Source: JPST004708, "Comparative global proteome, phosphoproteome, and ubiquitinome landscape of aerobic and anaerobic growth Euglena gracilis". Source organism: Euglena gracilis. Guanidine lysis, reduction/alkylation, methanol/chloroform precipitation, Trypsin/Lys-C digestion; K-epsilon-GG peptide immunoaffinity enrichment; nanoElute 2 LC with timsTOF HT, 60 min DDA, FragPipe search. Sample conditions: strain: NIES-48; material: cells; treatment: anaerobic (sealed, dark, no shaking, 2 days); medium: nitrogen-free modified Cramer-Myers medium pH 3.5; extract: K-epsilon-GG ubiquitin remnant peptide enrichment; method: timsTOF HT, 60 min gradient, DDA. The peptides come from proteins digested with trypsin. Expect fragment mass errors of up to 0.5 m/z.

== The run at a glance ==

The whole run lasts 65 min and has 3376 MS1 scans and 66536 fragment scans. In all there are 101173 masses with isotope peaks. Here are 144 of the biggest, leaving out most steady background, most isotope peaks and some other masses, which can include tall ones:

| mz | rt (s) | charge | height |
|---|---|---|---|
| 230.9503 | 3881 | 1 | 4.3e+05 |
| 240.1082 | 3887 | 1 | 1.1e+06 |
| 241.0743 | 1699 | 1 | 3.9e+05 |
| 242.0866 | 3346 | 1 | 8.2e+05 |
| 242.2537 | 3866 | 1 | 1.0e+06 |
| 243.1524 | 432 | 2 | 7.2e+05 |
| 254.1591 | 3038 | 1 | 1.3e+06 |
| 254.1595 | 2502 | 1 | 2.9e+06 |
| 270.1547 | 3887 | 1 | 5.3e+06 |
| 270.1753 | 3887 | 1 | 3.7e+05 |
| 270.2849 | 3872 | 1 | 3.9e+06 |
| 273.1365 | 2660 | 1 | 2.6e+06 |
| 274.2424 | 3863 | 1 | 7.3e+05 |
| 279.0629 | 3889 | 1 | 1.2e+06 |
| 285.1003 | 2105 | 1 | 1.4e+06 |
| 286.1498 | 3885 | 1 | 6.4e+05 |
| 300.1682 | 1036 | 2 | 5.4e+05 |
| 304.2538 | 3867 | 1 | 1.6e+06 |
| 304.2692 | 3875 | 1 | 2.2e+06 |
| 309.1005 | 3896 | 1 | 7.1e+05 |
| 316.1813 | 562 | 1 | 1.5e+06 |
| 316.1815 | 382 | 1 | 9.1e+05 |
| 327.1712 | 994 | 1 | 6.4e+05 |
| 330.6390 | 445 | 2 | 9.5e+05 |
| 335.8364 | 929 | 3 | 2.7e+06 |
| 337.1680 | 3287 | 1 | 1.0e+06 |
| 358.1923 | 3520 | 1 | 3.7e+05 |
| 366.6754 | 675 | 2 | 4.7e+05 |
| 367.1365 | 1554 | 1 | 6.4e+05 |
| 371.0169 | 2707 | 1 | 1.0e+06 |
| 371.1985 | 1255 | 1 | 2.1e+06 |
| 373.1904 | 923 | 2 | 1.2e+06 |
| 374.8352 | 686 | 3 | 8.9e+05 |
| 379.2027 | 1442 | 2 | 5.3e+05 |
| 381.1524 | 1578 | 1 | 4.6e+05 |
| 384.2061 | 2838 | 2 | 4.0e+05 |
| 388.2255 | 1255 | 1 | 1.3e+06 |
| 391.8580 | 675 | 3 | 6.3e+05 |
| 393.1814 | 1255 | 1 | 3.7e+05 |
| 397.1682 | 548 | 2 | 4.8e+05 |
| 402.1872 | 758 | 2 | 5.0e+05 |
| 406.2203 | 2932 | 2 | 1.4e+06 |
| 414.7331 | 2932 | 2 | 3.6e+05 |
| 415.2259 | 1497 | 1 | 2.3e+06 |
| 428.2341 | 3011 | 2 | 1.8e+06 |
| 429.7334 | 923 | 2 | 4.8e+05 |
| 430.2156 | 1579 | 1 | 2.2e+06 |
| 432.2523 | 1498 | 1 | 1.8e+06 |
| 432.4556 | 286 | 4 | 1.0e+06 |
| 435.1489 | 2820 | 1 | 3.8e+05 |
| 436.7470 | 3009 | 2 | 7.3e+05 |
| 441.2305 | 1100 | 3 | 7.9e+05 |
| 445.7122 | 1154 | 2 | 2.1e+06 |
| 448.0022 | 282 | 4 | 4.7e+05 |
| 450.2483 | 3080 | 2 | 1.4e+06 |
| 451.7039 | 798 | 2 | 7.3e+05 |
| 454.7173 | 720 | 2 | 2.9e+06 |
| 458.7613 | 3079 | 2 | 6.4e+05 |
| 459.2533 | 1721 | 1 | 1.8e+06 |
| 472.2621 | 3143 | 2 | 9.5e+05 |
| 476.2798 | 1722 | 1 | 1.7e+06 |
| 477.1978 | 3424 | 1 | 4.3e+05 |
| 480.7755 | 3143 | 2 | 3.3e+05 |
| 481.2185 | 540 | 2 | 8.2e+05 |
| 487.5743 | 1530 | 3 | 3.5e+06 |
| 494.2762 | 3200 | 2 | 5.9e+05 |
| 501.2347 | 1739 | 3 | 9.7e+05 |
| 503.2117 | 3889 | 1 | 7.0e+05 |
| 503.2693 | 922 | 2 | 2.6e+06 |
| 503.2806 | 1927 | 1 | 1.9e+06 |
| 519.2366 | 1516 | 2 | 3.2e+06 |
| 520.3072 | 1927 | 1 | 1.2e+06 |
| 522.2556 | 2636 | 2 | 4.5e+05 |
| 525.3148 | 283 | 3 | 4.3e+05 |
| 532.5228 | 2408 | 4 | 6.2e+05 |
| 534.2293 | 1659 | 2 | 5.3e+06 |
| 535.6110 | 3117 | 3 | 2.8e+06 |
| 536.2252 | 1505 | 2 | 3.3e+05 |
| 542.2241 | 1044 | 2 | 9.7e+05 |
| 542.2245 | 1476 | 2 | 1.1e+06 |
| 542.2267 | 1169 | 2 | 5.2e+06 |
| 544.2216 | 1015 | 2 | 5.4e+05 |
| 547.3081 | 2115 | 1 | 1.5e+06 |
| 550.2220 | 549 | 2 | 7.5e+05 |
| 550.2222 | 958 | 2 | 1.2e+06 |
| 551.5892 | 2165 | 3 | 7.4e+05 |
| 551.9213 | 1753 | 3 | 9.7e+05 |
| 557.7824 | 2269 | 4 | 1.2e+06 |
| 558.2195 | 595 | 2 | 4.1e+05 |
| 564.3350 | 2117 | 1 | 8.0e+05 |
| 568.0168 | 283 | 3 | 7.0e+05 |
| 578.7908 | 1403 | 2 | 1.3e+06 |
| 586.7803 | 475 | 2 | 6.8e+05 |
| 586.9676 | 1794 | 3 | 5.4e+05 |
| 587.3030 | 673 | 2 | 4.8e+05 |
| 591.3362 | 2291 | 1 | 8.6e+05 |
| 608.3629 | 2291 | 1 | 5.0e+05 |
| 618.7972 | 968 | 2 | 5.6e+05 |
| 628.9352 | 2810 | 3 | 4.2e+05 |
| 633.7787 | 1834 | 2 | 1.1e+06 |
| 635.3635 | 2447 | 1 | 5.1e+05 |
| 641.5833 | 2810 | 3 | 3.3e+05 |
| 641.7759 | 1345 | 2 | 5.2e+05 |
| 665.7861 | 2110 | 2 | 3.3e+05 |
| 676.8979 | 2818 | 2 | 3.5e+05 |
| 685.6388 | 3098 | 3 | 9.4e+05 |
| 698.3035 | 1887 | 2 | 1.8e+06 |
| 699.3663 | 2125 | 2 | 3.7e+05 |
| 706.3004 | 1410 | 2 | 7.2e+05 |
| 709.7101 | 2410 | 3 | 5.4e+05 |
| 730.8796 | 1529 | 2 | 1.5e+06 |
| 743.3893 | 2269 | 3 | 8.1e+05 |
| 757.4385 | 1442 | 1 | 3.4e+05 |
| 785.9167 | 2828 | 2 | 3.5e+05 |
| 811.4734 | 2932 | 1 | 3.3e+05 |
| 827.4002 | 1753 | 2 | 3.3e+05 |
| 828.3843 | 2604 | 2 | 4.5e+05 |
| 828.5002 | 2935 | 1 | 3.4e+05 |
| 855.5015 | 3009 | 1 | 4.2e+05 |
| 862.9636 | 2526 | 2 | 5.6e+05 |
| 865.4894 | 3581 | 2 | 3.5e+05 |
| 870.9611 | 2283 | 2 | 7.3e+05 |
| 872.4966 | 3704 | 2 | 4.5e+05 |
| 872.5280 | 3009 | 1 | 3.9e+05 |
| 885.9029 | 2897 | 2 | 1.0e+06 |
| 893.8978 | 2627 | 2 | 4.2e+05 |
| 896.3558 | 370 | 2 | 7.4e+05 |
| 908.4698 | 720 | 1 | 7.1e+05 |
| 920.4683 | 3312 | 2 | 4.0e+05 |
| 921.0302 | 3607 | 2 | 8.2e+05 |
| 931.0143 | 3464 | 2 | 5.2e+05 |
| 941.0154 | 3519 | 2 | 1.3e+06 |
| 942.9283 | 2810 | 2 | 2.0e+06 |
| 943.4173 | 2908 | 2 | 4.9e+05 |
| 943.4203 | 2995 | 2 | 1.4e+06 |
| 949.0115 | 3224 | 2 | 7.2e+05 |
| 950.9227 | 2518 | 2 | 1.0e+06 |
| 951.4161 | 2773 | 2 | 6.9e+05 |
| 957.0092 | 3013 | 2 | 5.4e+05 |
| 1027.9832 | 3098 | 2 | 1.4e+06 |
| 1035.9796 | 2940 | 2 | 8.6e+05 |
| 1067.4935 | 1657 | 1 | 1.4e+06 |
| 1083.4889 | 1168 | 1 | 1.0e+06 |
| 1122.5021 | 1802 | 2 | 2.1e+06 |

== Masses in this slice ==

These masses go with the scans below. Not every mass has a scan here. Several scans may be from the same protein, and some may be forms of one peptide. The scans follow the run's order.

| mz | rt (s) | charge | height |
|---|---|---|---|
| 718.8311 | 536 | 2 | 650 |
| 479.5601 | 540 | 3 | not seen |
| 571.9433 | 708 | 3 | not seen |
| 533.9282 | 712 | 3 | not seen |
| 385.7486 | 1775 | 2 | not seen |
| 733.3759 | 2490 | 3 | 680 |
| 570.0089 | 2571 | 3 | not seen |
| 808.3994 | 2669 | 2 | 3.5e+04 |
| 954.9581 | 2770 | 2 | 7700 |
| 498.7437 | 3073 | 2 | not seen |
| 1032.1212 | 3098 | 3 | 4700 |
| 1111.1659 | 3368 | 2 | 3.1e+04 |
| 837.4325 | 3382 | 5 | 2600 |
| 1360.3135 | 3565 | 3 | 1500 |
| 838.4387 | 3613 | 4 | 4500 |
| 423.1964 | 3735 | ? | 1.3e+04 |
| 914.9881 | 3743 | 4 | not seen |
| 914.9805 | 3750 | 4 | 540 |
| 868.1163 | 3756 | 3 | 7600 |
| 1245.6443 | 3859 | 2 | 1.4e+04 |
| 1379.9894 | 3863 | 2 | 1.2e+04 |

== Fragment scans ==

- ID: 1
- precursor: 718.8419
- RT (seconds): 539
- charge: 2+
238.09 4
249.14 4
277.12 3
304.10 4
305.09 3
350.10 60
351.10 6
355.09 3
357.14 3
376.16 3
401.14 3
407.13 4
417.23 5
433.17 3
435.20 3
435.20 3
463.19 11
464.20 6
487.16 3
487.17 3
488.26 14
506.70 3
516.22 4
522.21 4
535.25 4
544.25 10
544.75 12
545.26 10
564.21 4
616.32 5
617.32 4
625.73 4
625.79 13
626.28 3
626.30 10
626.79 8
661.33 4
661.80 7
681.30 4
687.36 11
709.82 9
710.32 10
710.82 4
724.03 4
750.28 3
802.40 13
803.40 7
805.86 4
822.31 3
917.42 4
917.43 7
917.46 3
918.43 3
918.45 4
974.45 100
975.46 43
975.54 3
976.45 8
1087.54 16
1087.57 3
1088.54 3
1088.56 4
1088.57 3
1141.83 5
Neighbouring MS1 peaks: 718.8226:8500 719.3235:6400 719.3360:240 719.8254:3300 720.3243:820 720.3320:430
Proposed peptide: DAYIGDDAQAK[+114.0429]R
Estimated confidence: very high, 99%
Assigned peaks:
b3: 350.10
b3 M+1: 351.10
y2: 417.23
a4: 435.20
b4: 463.19
y3: 488.26
y9++: 544.75
y4: 616.32
y10++: 625.79
y11++: 661.33
y5: 687.36
p-H2O++: 709.82
b7: 750.28
y6: 802.40
y7: 917.43
y8: 974.45
y8 M+1: 975.46
y9: 1087.54

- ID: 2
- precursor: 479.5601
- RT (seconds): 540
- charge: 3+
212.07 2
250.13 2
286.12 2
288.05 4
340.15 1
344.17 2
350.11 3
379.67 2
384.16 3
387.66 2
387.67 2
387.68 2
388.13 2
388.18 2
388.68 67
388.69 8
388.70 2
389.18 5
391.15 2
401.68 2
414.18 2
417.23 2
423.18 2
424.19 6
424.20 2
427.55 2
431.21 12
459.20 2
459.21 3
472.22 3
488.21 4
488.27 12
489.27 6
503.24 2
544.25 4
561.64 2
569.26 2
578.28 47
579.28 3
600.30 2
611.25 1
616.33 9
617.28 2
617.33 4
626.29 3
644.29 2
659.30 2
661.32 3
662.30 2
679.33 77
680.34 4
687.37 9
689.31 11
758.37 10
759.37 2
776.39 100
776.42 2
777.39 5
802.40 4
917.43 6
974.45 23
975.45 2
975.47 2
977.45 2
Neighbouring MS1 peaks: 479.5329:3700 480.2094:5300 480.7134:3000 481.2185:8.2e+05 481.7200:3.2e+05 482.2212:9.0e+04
The same neutral mass as scan 1, in a different charge state and at about the same time. The peaks in common include that scan's y3, y4, y5, y6, y7, y8, y10++ and y11++.
Proposed peptide: DAYIGDDAQAK[+114.0429]R
Estimated confidence: high, 90%
Assigned peaks:
b3: 350.11
y6++: 401.68
y7++: 459.21
y3: 488.27
y9++: 544.25
y4: 616.33
y10++: 626.29
y11++: 661.32
y5: 687.37
y6: 802.40
y7: 917.43
y8: 974.45
y8 M+1: 975.45

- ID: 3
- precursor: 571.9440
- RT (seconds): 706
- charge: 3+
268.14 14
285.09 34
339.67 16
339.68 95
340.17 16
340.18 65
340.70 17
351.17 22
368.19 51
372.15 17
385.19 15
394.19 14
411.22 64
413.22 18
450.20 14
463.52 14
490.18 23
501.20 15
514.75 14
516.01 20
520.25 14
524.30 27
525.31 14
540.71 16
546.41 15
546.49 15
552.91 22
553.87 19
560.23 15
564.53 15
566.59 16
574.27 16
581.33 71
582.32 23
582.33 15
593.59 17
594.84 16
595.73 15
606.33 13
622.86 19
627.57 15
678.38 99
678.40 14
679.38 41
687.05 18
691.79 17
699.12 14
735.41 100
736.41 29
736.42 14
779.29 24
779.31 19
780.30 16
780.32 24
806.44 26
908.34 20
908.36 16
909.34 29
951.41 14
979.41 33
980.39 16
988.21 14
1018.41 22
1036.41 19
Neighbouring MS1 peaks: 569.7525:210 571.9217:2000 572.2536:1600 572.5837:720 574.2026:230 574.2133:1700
Proposed peptide: K[+114.0429]EEYDEAGPGIVHR
Estimated confidence: very high, 99%
Assigned peaks:
y6++: 339.68
y7++: 368.19
b2: 372.15
y3-NH3: 394.19
y3: 411.22
b7++: 490.18
b3: 501.20
y4: 524.30
y5: 581.33
y5 M+1: 582.32
y6: 678.38
y7: 735.41
b5: 779.29
y8: 806.44
b6: 908.34
b7: 979.41
b7 M+1: 980.39
b8-H2O: 1018.41
b8: 1036.41

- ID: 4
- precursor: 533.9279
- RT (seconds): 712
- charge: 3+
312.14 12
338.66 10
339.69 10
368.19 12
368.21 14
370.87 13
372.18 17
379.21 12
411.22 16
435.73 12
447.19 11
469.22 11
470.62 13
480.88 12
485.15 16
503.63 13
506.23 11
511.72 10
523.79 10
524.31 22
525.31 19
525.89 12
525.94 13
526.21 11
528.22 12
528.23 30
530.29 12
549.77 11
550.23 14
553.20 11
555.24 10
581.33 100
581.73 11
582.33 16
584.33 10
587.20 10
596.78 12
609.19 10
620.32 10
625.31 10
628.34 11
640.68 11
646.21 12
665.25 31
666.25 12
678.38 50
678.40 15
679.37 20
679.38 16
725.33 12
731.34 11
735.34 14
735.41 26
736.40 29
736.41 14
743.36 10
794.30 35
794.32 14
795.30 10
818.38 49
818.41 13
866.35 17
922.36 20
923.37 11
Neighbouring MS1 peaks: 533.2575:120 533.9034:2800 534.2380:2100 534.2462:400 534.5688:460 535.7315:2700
Against scan 3, the neutral mass is about 114.05 Da lighter. The peaks in common include scan 3's y3, y4, y5, y6, y7 and y7++. Shifted by that mass: scan 3's b5 to 665.25, b6 to 794.30, b8 to 922.36.
Proposed peptide: KEEYDEAGPGIVHR
Estimated confidence: very high, 99%
Assigned peaks:
y2: 312.14
y7++: 368.21
y3: 411.22
y4: 524.31
y10++: 525.94
p-H2O+++: 528.23
b4: 550.23
y5: 581.33
b5: 665.25
b5 M+1: 666.25
y6: 678.38
y7: 735.41
y13++: 736.40
b6: 794.30
b8: 922.36
b8 M+1: 923.37

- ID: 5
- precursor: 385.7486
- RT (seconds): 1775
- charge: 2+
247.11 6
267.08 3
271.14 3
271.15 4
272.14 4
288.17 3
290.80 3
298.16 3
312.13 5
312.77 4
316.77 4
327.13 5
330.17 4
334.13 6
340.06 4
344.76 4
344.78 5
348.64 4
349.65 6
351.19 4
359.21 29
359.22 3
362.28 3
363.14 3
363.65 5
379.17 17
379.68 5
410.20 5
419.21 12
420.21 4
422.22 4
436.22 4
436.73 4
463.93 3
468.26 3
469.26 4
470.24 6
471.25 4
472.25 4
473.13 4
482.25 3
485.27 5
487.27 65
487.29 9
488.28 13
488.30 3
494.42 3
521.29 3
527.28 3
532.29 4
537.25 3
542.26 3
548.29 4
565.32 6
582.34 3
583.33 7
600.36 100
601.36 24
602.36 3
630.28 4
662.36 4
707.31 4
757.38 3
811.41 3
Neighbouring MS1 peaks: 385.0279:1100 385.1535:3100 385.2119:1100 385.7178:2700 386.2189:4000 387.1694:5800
Proposed peptide: VALQALR
Estimated confidence: low, 40%
Also possible: GLLQALR (very low, 35%)
Another sequence also explains some of the peaks.
Assigned peaks (best match):
y2: 288.17
y3: 359.21
y4: 487.27
y5: 600.36
y5 M+1: 601.36

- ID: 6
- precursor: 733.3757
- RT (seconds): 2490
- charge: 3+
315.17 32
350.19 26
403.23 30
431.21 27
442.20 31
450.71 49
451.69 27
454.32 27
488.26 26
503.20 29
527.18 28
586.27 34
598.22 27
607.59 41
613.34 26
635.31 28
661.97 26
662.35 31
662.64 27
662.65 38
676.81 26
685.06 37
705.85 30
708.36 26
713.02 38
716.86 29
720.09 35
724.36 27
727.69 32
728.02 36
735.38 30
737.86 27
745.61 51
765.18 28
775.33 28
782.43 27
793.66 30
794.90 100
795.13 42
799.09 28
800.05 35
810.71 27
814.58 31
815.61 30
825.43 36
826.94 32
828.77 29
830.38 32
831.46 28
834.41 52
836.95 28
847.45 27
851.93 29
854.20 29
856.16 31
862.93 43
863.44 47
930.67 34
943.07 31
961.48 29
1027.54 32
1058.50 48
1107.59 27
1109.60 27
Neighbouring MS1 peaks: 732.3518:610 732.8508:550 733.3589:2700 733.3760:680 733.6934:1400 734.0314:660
Proposed peptide: TLC[+57.0215]VHLGFVLGTAGHM[+15.9949]AELR
Estimated confidence: high, 90%
Assigned peaks:
y4: 488.26
y11++: 586.27
y5: 635.31
y18+++: 662.35
b6: 724.36
p-H2O+++: 727.69
y14++: 737.86
b15++: 782.43
y15++: 794.90
b16++: 856.16
y16++: 863.44
b9: 1027.54
y10: 1058.50

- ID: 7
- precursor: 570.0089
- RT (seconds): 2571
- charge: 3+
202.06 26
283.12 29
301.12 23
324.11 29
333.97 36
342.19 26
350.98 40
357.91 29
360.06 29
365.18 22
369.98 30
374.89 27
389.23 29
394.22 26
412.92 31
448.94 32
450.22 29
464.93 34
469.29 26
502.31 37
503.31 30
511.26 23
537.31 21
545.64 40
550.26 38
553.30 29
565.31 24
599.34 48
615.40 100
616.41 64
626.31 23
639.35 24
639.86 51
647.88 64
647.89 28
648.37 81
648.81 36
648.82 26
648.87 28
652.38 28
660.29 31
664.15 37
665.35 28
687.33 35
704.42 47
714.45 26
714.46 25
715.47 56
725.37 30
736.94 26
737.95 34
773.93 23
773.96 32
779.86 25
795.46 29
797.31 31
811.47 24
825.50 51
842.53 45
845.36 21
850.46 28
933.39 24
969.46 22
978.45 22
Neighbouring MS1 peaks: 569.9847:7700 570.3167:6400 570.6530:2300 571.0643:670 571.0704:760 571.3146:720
Proposed peptide: SGGVLPNIQQVLLK[+114.0429]K
Estimated confidence: moderate, 75%
Also possible: SGGVLPNIQQVLLKK[+114.0429] (very low, 25%)
The peaks do not settle the modification site.
Assigned peaks (best match):
b3: 202.06
b4-H2O: 283.12
b4: 301.12
y5++: 357.91
b8++: 369.98
y2: 389.23
y3: 502.31
b6: 511.26
y9++: 599.34
y4: 615.40
y10++: 648.37
b13++: 660.29
y11++: 704.42
y5: 714.45
y14++: 811.47
y6: 842.53

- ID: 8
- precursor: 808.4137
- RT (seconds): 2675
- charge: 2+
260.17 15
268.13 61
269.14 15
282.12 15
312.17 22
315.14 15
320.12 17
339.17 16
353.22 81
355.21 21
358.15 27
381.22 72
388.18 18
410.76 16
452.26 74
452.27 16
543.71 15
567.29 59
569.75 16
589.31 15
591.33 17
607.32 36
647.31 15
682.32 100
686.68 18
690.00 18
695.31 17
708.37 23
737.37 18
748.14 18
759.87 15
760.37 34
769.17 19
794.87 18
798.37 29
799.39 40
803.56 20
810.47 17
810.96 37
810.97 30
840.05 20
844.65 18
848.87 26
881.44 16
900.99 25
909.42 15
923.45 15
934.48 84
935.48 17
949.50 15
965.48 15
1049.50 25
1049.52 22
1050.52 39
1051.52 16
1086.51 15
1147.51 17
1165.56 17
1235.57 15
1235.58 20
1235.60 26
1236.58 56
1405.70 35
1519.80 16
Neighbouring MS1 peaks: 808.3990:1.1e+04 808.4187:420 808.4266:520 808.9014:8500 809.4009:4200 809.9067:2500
Proposed peptide: PLGLADDPETFAELK
Estimated confidence: very high, 99%
Assigned peaks:
y2: 260.17
b3: 268.13
a4: 353.22
b4: 381.22
b5: 452.26
b6: 567.29
y5-H2O: 589.31
y5: 607.32
b7: 682.32
y6: 708.37
y14++: 760.37
p-H2O++: 799.39
y8: 934.48
y8 M+1: 935.48
y9: 1049.50
y10-NH3: 1147.51
y11: 1235.60
y13: 1405.70

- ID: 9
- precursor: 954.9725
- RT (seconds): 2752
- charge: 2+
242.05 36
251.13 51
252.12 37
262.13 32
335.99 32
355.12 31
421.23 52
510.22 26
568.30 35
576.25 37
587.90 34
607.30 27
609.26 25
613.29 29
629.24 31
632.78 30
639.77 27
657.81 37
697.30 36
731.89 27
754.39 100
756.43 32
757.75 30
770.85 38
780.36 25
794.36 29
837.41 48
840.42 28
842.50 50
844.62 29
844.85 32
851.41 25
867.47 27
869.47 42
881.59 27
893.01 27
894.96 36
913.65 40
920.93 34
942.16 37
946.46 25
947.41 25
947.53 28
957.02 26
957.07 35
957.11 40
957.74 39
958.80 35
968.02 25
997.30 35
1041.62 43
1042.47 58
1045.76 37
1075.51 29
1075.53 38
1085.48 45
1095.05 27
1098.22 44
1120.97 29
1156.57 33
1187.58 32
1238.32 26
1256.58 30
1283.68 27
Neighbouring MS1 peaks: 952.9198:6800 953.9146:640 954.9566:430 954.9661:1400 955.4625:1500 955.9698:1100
Proposed peptide: HLAVFWISC[+57.0215]EAGTYVR
Estimated confidence: high, 90%
Assigned peaks:
b2: 251.13
b4: 421.23
b5: 568.30
b6: 754.39
y13++: 794.36
b7: 867.47
y9: 1042.47

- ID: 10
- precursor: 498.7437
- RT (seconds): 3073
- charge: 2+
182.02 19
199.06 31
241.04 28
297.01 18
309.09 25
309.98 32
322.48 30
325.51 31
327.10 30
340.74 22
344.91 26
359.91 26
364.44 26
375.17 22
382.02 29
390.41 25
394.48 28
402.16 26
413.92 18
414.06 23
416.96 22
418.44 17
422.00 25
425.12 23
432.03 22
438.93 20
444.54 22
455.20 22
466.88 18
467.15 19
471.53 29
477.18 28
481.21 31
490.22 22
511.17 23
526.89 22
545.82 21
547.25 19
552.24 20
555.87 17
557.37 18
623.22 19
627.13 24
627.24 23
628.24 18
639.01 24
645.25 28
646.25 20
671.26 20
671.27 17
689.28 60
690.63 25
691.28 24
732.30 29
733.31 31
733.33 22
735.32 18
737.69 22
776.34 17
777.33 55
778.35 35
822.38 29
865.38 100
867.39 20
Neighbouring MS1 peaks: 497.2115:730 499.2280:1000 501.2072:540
Proposed peptide: none found

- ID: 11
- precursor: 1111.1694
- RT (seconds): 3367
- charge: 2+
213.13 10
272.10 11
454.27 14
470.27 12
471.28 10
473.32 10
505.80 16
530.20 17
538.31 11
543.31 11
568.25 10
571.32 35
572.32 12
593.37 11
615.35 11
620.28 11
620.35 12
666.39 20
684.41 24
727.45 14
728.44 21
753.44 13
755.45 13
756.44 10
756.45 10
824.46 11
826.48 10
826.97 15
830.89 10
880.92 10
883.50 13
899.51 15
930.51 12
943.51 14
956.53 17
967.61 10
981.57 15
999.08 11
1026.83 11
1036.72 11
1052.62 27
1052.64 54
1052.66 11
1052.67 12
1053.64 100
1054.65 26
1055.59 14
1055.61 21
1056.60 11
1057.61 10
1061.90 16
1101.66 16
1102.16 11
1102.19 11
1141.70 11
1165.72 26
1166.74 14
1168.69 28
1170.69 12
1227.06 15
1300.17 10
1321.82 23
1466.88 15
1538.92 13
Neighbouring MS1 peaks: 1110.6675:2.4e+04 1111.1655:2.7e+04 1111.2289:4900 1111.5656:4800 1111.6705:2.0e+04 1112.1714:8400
Proposed peptide: LLSGVTIASGGVLPNIQQVLLK at M+1
Estimated confidence: low, 55%
Also possible: LLSGVTIASGGVLPN[+0.9840]IQQVLLK (very low, 15%)
Assigned peaks (best match):
y4-H2O: 454.27
b5: 470.27
a6: 543.31
b6: 571.32
b6 M+1: 572.32
b7-H2O: 666.39
b7: 684.41
a8: 727.45
y6: 728.44
b8: 755.45
b9-H2O: 824.46
b10: 899.51
b11: 956.53
y9: 1052.64
y21++: 1053.64
p-H2O++: 1101.66
y10: 1165.72
y10 M+1: 1166.74
b13: 1168.69
y12: 1321.82

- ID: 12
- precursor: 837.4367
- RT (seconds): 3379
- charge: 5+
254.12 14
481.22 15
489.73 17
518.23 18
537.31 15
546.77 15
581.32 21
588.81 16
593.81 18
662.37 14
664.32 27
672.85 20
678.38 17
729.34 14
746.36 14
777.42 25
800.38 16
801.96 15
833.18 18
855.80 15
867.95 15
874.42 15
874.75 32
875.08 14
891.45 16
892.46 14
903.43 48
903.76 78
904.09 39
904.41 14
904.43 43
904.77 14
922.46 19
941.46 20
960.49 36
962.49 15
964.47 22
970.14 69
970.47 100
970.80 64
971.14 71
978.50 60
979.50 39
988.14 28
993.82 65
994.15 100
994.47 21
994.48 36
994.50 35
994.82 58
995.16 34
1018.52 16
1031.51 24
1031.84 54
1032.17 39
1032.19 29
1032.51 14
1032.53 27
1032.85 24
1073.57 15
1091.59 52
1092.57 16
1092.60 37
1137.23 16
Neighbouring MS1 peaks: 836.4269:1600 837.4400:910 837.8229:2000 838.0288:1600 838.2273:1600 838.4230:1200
Proposed peptide: KYSVWIGGSILASLSTFQSMWIKKEEYDEAGPGIVHR
Estimated confidence: high, 90%
Assigned peaks:
b9++: 489.73
y5: 581.32
b5: 664.32
y6: 678.38
b6: 777.42
y14++: 800.38
y22+++: 874.75
b8: 891.45
y23+++: 903.76
y24+++: 941.46
b9-H2O: 960.49
b18++: 970.14
b9: 978.50
b9 M+1: 979.50
y26+++: 994.15
y27+++: 1031.84
y10-H2O: 1032.53
b10-H2O: 1073.57
b10: 1091.59
b10 M+1: 1092.57

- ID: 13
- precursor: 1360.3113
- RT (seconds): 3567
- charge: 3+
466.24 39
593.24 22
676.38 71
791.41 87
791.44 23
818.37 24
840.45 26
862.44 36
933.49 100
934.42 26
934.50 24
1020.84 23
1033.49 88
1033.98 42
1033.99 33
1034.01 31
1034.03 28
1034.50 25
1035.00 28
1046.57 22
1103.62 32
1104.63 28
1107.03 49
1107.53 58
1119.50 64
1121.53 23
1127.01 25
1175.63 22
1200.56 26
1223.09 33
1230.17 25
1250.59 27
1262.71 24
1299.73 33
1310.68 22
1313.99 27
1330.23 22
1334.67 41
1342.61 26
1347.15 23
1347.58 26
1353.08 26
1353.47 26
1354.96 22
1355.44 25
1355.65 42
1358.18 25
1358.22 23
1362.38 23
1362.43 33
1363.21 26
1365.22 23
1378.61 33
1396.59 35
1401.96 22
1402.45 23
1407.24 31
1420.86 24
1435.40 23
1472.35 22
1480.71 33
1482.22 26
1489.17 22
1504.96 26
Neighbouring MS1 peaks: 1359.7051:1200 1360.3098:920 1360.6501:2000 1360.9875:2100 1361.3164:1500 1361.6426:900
Proposed peptide: WLGPFSENSTPSYLTGEFPGDYGWDTAGLAADPITFAK
Estimated confidence: high, 90%
Assigned peaks:
y4: 466.24
y6: 676.38
y7: 791.41
y8: 862.44
y9: 933.49
y9 M+1: 934.42
y20++: 1033.49
y10: 1046.57
y11: 1103.62
y11 M+1: 1104.63
y21++: 1107.53
b10: 1119.50
y23++: 1200.56
y24++: 1250.59
b25++: 1402.45
y28++: 1480.71

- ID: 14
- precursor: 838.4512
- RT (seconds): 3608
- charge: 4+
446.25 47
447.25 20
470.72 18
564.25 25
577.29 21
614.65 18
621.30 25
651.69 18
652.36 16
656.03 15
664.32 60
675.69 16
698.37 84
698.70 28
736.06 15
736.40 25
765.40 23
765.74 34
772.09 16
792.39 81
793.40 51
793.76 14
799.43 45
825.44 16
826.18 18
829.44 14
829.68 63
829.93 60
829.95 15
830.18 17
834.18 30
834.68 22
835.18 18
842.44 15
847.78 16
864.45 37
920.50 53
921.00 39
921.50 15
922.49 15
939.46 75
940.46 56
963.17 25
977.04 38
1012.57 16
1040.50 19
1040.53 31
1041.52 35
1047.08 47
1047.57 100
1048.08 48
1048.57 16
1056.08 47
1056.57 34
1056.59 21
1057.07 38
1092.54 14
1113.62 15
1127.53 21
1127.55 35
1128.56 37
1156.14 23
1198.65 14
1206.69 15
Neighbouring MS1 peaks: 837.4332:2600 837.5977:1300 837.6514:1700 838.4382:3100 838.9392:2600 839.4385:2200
Proposed peptide: VVAPPERKYSVWIGGSILASLSTFQSMWIK
Estimated confidence: high, 90%
Assigned peaks:
y3: 446.25
y3 M+1: 447.25
b10++ or y9++: 564.25
y4: 577.29
y5: 664.32
b19+++: 675.69
y6: 792.39
y6 M+1: 793.40
p-H2O++++: 834.18
b16++: 864.45
b17++: 920.50
y7: 939.46
y7 M+1: 940.46
b18++: 977.04
b19++ or a9: 1012.57
y8: 1040.50
b20++: 1056.08
y9: 1127.53
b22++ or y21++: 1156.14
b23++: 1206.69

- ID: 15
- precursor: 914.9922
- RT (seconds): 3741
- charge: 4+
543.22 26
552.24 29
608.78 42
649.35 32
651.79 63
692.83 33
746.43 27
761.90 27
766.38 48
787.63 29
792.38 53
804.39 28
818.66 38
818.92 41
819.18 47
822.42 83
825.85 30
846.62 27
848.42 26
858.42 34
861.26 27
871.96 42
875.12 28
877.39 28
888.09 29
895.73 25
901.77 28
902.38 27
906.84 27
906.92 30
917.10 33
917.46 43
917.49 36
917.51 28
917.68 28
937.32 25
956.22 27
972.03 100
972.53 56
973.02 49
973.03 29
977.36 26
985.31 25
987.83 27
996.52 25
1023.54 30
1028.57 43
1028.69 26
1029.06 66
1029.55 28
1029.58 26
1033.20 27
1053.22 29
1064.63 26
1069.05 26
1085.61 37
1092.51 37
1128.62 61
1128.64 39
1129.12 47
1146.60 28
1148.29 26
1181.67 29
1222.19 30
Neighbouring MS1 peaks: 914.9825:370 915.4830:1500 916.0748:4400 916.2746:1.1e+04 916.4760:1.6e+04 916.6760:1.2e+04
Proposed peptide: YPIPSNDDSILSVSLILSVLC[+57.0215]NSINRGVNNKVR
Estimated confidence: high, 90%
Assigned peaks:
b16++: 858.42
b8: 902.38
y17++: 972.03
y18++: 1029.06
y19++: 1085.61
y20++: 1128.62

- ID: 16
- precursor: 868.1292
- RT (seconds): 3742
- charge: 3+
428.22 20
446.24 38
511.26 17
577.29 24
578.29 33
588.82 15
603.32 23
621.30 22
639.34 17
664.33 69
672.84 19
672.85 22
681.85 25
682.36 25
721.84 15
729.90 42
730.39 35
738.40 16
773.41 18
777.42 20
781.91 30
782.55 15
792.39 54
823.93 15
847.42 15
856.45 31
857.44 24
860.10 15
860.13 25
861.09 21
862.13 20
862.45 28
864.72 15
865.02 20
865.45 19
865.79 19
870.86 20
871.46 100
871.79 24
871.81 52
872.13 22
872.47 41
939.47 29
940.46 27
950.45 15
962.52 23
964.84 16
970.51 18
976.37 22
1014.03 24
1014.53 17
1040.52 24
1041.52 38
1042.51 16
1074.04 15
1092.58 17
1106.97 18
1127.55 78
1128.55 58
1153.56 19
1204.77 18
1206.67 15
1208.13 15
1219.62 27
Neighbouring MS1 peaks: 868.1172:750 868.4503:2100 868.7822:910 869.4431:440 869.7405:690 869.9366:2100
Compared with scan 14, this peptide measures about 748.41 Da lighter. Shared peaks include scan 14's y3, y4, y6, y7, y8 and y9. Shifted by that mass, divided by the ion's charge: scan 14's b18++ to 603.32 (b11++ here), b20++ to 682.36 (b13++ here).
Proposed peptide: KYSVWIGGSILASLSTFQSMWIK
Estimated confidence: very high, 99%
Assigned peaks:
y3-H2O: 428.22
y3: 446.24
y4: 577.29
b11++: 603.32
y5 or b5: 664.33
b13++: 682.36
b14++: 738.40
b6: 777.42
b15++: 781.91
y6: 792.39
y15++: 856.45
p-H2O+++: 862.45
y7: 939.47
a9: 950.45
y18++ or b18++: 970.51
b19++: 1014.03
y8: 1040.52
y9: 1127.55
y9 M+1: 1128.55
b22-H2O++: 1219.62

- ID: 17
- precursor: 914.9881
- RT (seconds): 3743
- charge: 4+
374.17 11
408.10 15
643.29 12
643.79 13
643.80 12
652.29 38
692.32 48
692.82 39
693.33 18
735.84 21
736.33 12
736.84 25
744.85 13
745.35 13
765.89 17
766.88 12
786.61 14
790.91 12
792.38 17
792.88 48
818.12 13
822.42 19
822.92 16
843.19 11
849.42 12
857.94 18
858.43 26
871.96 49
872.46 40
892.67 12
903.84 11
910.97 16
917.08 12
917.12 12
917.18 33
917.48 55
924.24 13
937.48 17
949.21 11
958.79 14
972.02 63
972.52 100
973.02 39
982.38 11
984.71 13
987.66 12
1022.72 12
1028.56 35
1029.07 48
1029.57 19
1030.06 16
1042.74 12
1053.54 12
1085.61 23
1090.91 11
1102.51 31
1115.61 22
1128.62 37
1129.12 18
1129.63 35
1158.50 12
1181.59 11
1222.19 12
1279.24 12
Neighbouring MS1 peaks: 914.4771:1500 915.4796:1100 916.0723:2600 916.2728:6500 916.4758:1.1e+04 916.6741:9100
Same precursor as scan 15 and at about the same time. Recurring here: scan 15's b16++, y17++, y18++ and y20++.
Proposed peptide: YPIPSNDDSILSVSLILSVLC[+57.0215]NSINRGVNNKVR
Estimated confidence: high, 90%
Assigned peaks:
b3: 374.17
y13++: 765.89
y7: 786.61
y14++: 822.42
b16++: 858.43
y15++: 871.96
b18-H2O++: 949.21
y17++: 972.52
y18++: 1029.07
y19++ or b10-NH3: 1085.61
b10: 1102.51
y20++: 1128.62

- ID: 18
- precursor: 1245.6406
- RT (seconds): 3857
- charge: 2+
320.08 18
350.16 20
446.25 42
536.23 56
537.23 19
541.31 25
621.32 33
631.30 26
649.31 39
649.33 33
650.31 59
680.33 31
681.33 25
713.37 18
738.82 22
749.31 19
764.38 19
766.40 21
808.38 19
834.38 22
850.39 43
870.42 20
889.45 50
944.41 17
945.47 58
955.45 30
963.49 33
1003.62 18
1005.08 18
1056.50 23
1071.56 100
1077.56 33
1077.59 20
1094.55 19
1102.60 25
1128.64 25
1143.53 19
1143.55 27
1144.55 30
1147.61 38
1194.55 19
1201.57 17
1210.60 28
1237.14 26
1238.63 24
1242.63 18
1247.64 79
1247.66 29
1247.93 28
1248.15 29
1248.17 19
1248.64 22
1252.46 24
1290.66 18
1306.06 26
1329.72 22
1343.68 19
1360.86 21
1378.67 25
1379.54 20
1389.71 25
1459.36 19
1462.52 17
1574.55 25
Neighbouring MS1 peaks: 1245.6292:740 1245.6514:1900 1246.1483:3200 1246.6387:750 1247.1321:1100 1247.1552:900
Proposed peptide: YSVWIGGSILASLSTFQSM[+15.9949]WIK
Estimated confidence: very high, 99%
Assigned peaks:
b3: 350.16
y3: 446.25
b4: 536.23
b4 M+1: 537.23
a5: 621.32
b5-H2O: 631.30
b5: 649.31
y5: 680.33
y13++: 764.38
y6: 808.38
b8: 850.39
b9-H2O: 945.47
y7: 955.45
b9: 963.49
y8: 1056.50
y9: 1143.55
b11: 1147.61
y10-H2O: 1238.63
b13-H2O: 1329.72
y11: 1343.68

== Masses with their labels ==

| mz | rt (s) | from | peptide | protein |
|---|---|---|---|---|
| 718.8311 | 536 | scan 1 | DAYIGDDAQAK[+114.0429]R | Actin (O65204) |
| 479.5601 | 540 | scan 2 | DAYIGDDAQAK[+114.0429]R | Actin (O65204) |
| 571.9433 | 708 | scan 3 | K[+114.0429]EEYDEAGPGIVHR | Actin (O65204) |
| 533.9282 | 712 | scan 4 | KEEYDEAGPGIVHR | Actin (O65204) |
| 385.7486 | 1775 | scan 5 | VALQALR (only a guess) | - |
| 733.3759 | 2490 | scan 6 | TLC[+57.0215]VHLGFVLGTAGHM[+15.9949]AELR | Cbf5p (Q9LL82) |
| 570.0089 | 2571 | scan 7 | SGGVLPNIQQVLLK[+114.0429]K (site uncertain) | Histone H2A (P40279) |
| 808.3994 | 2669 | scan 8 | PLGLADDPETFAELK | Chloroplast light-harvesting complex II protein Lhcbm6 (A4QPI3) |
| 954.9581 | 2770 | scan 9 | HLAVFWISC[+57.0215]EAGTYVR | Cbf5p (Q9LL82) |
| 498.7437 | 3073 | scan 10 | unassigned | - |
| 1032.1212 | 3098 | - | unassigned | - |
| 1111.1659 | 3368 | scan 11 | LLSGVTIASGGVLPNIQQVLLK at M+1 (uncertain) | Histone H2A (P40279), if the peptide is right |
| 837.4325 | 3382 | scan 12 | KYSVWIGGSILASLSTFQSMWIKKEEYDEAGPGIVHR | Actin (O65204) |
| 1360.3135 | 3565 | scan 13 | WLGPFSENSTPSYLTGEFPGDYGWDTAGLAADPITFAK | Chloroplast light-harvesting complex II protein Lhcbm6 (A4QPI3) |
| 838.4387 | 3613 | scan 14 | VVAPPERKYSVWIGGSILASLSTFQSMWIK | Actin (O65204) |
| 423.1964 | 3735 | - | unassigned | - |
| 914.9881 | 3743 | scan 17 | YPIPSNDDSILSVSLILSVLC[+57.0215]NSINRGVNNKVR | rps2 |
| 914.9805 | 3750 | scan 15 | YPIPSNDDSILSVSLILSVLC[+57.0215]NSINRGVNNKVR | rps2 |
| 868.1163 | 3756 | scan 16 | KYSVWIGGSILASLSTFQSMWIK | Actin (O65204) |
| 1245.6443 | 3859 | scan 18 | YSVWIGGSILASLSTFQSM[+15.9949]WIK | Actin (O65204) |
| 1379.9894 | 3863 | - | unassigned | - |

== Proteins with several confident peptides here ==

- Scans 1, 2, 3, 4, 12, 14, 16 and 18: 6 peptides of Actin (O65204, Euglena gracilis). These scans cover residues 53-64 and 331-374 of its 377 residues.
- Scans 6 and 9: 2 peptides of Cbf5p (Q9LL82, Euglena gracilis). These scans cover residues 188-223 of its 467 residues.
- Scans 8 and 13: 2 peptides of Chloroplast light-harvesting complex II protein Lhcbm6 (A4QPI3, Euglena gracilis). These scans cover residues 30-44 and 370-407 of its 825 residues.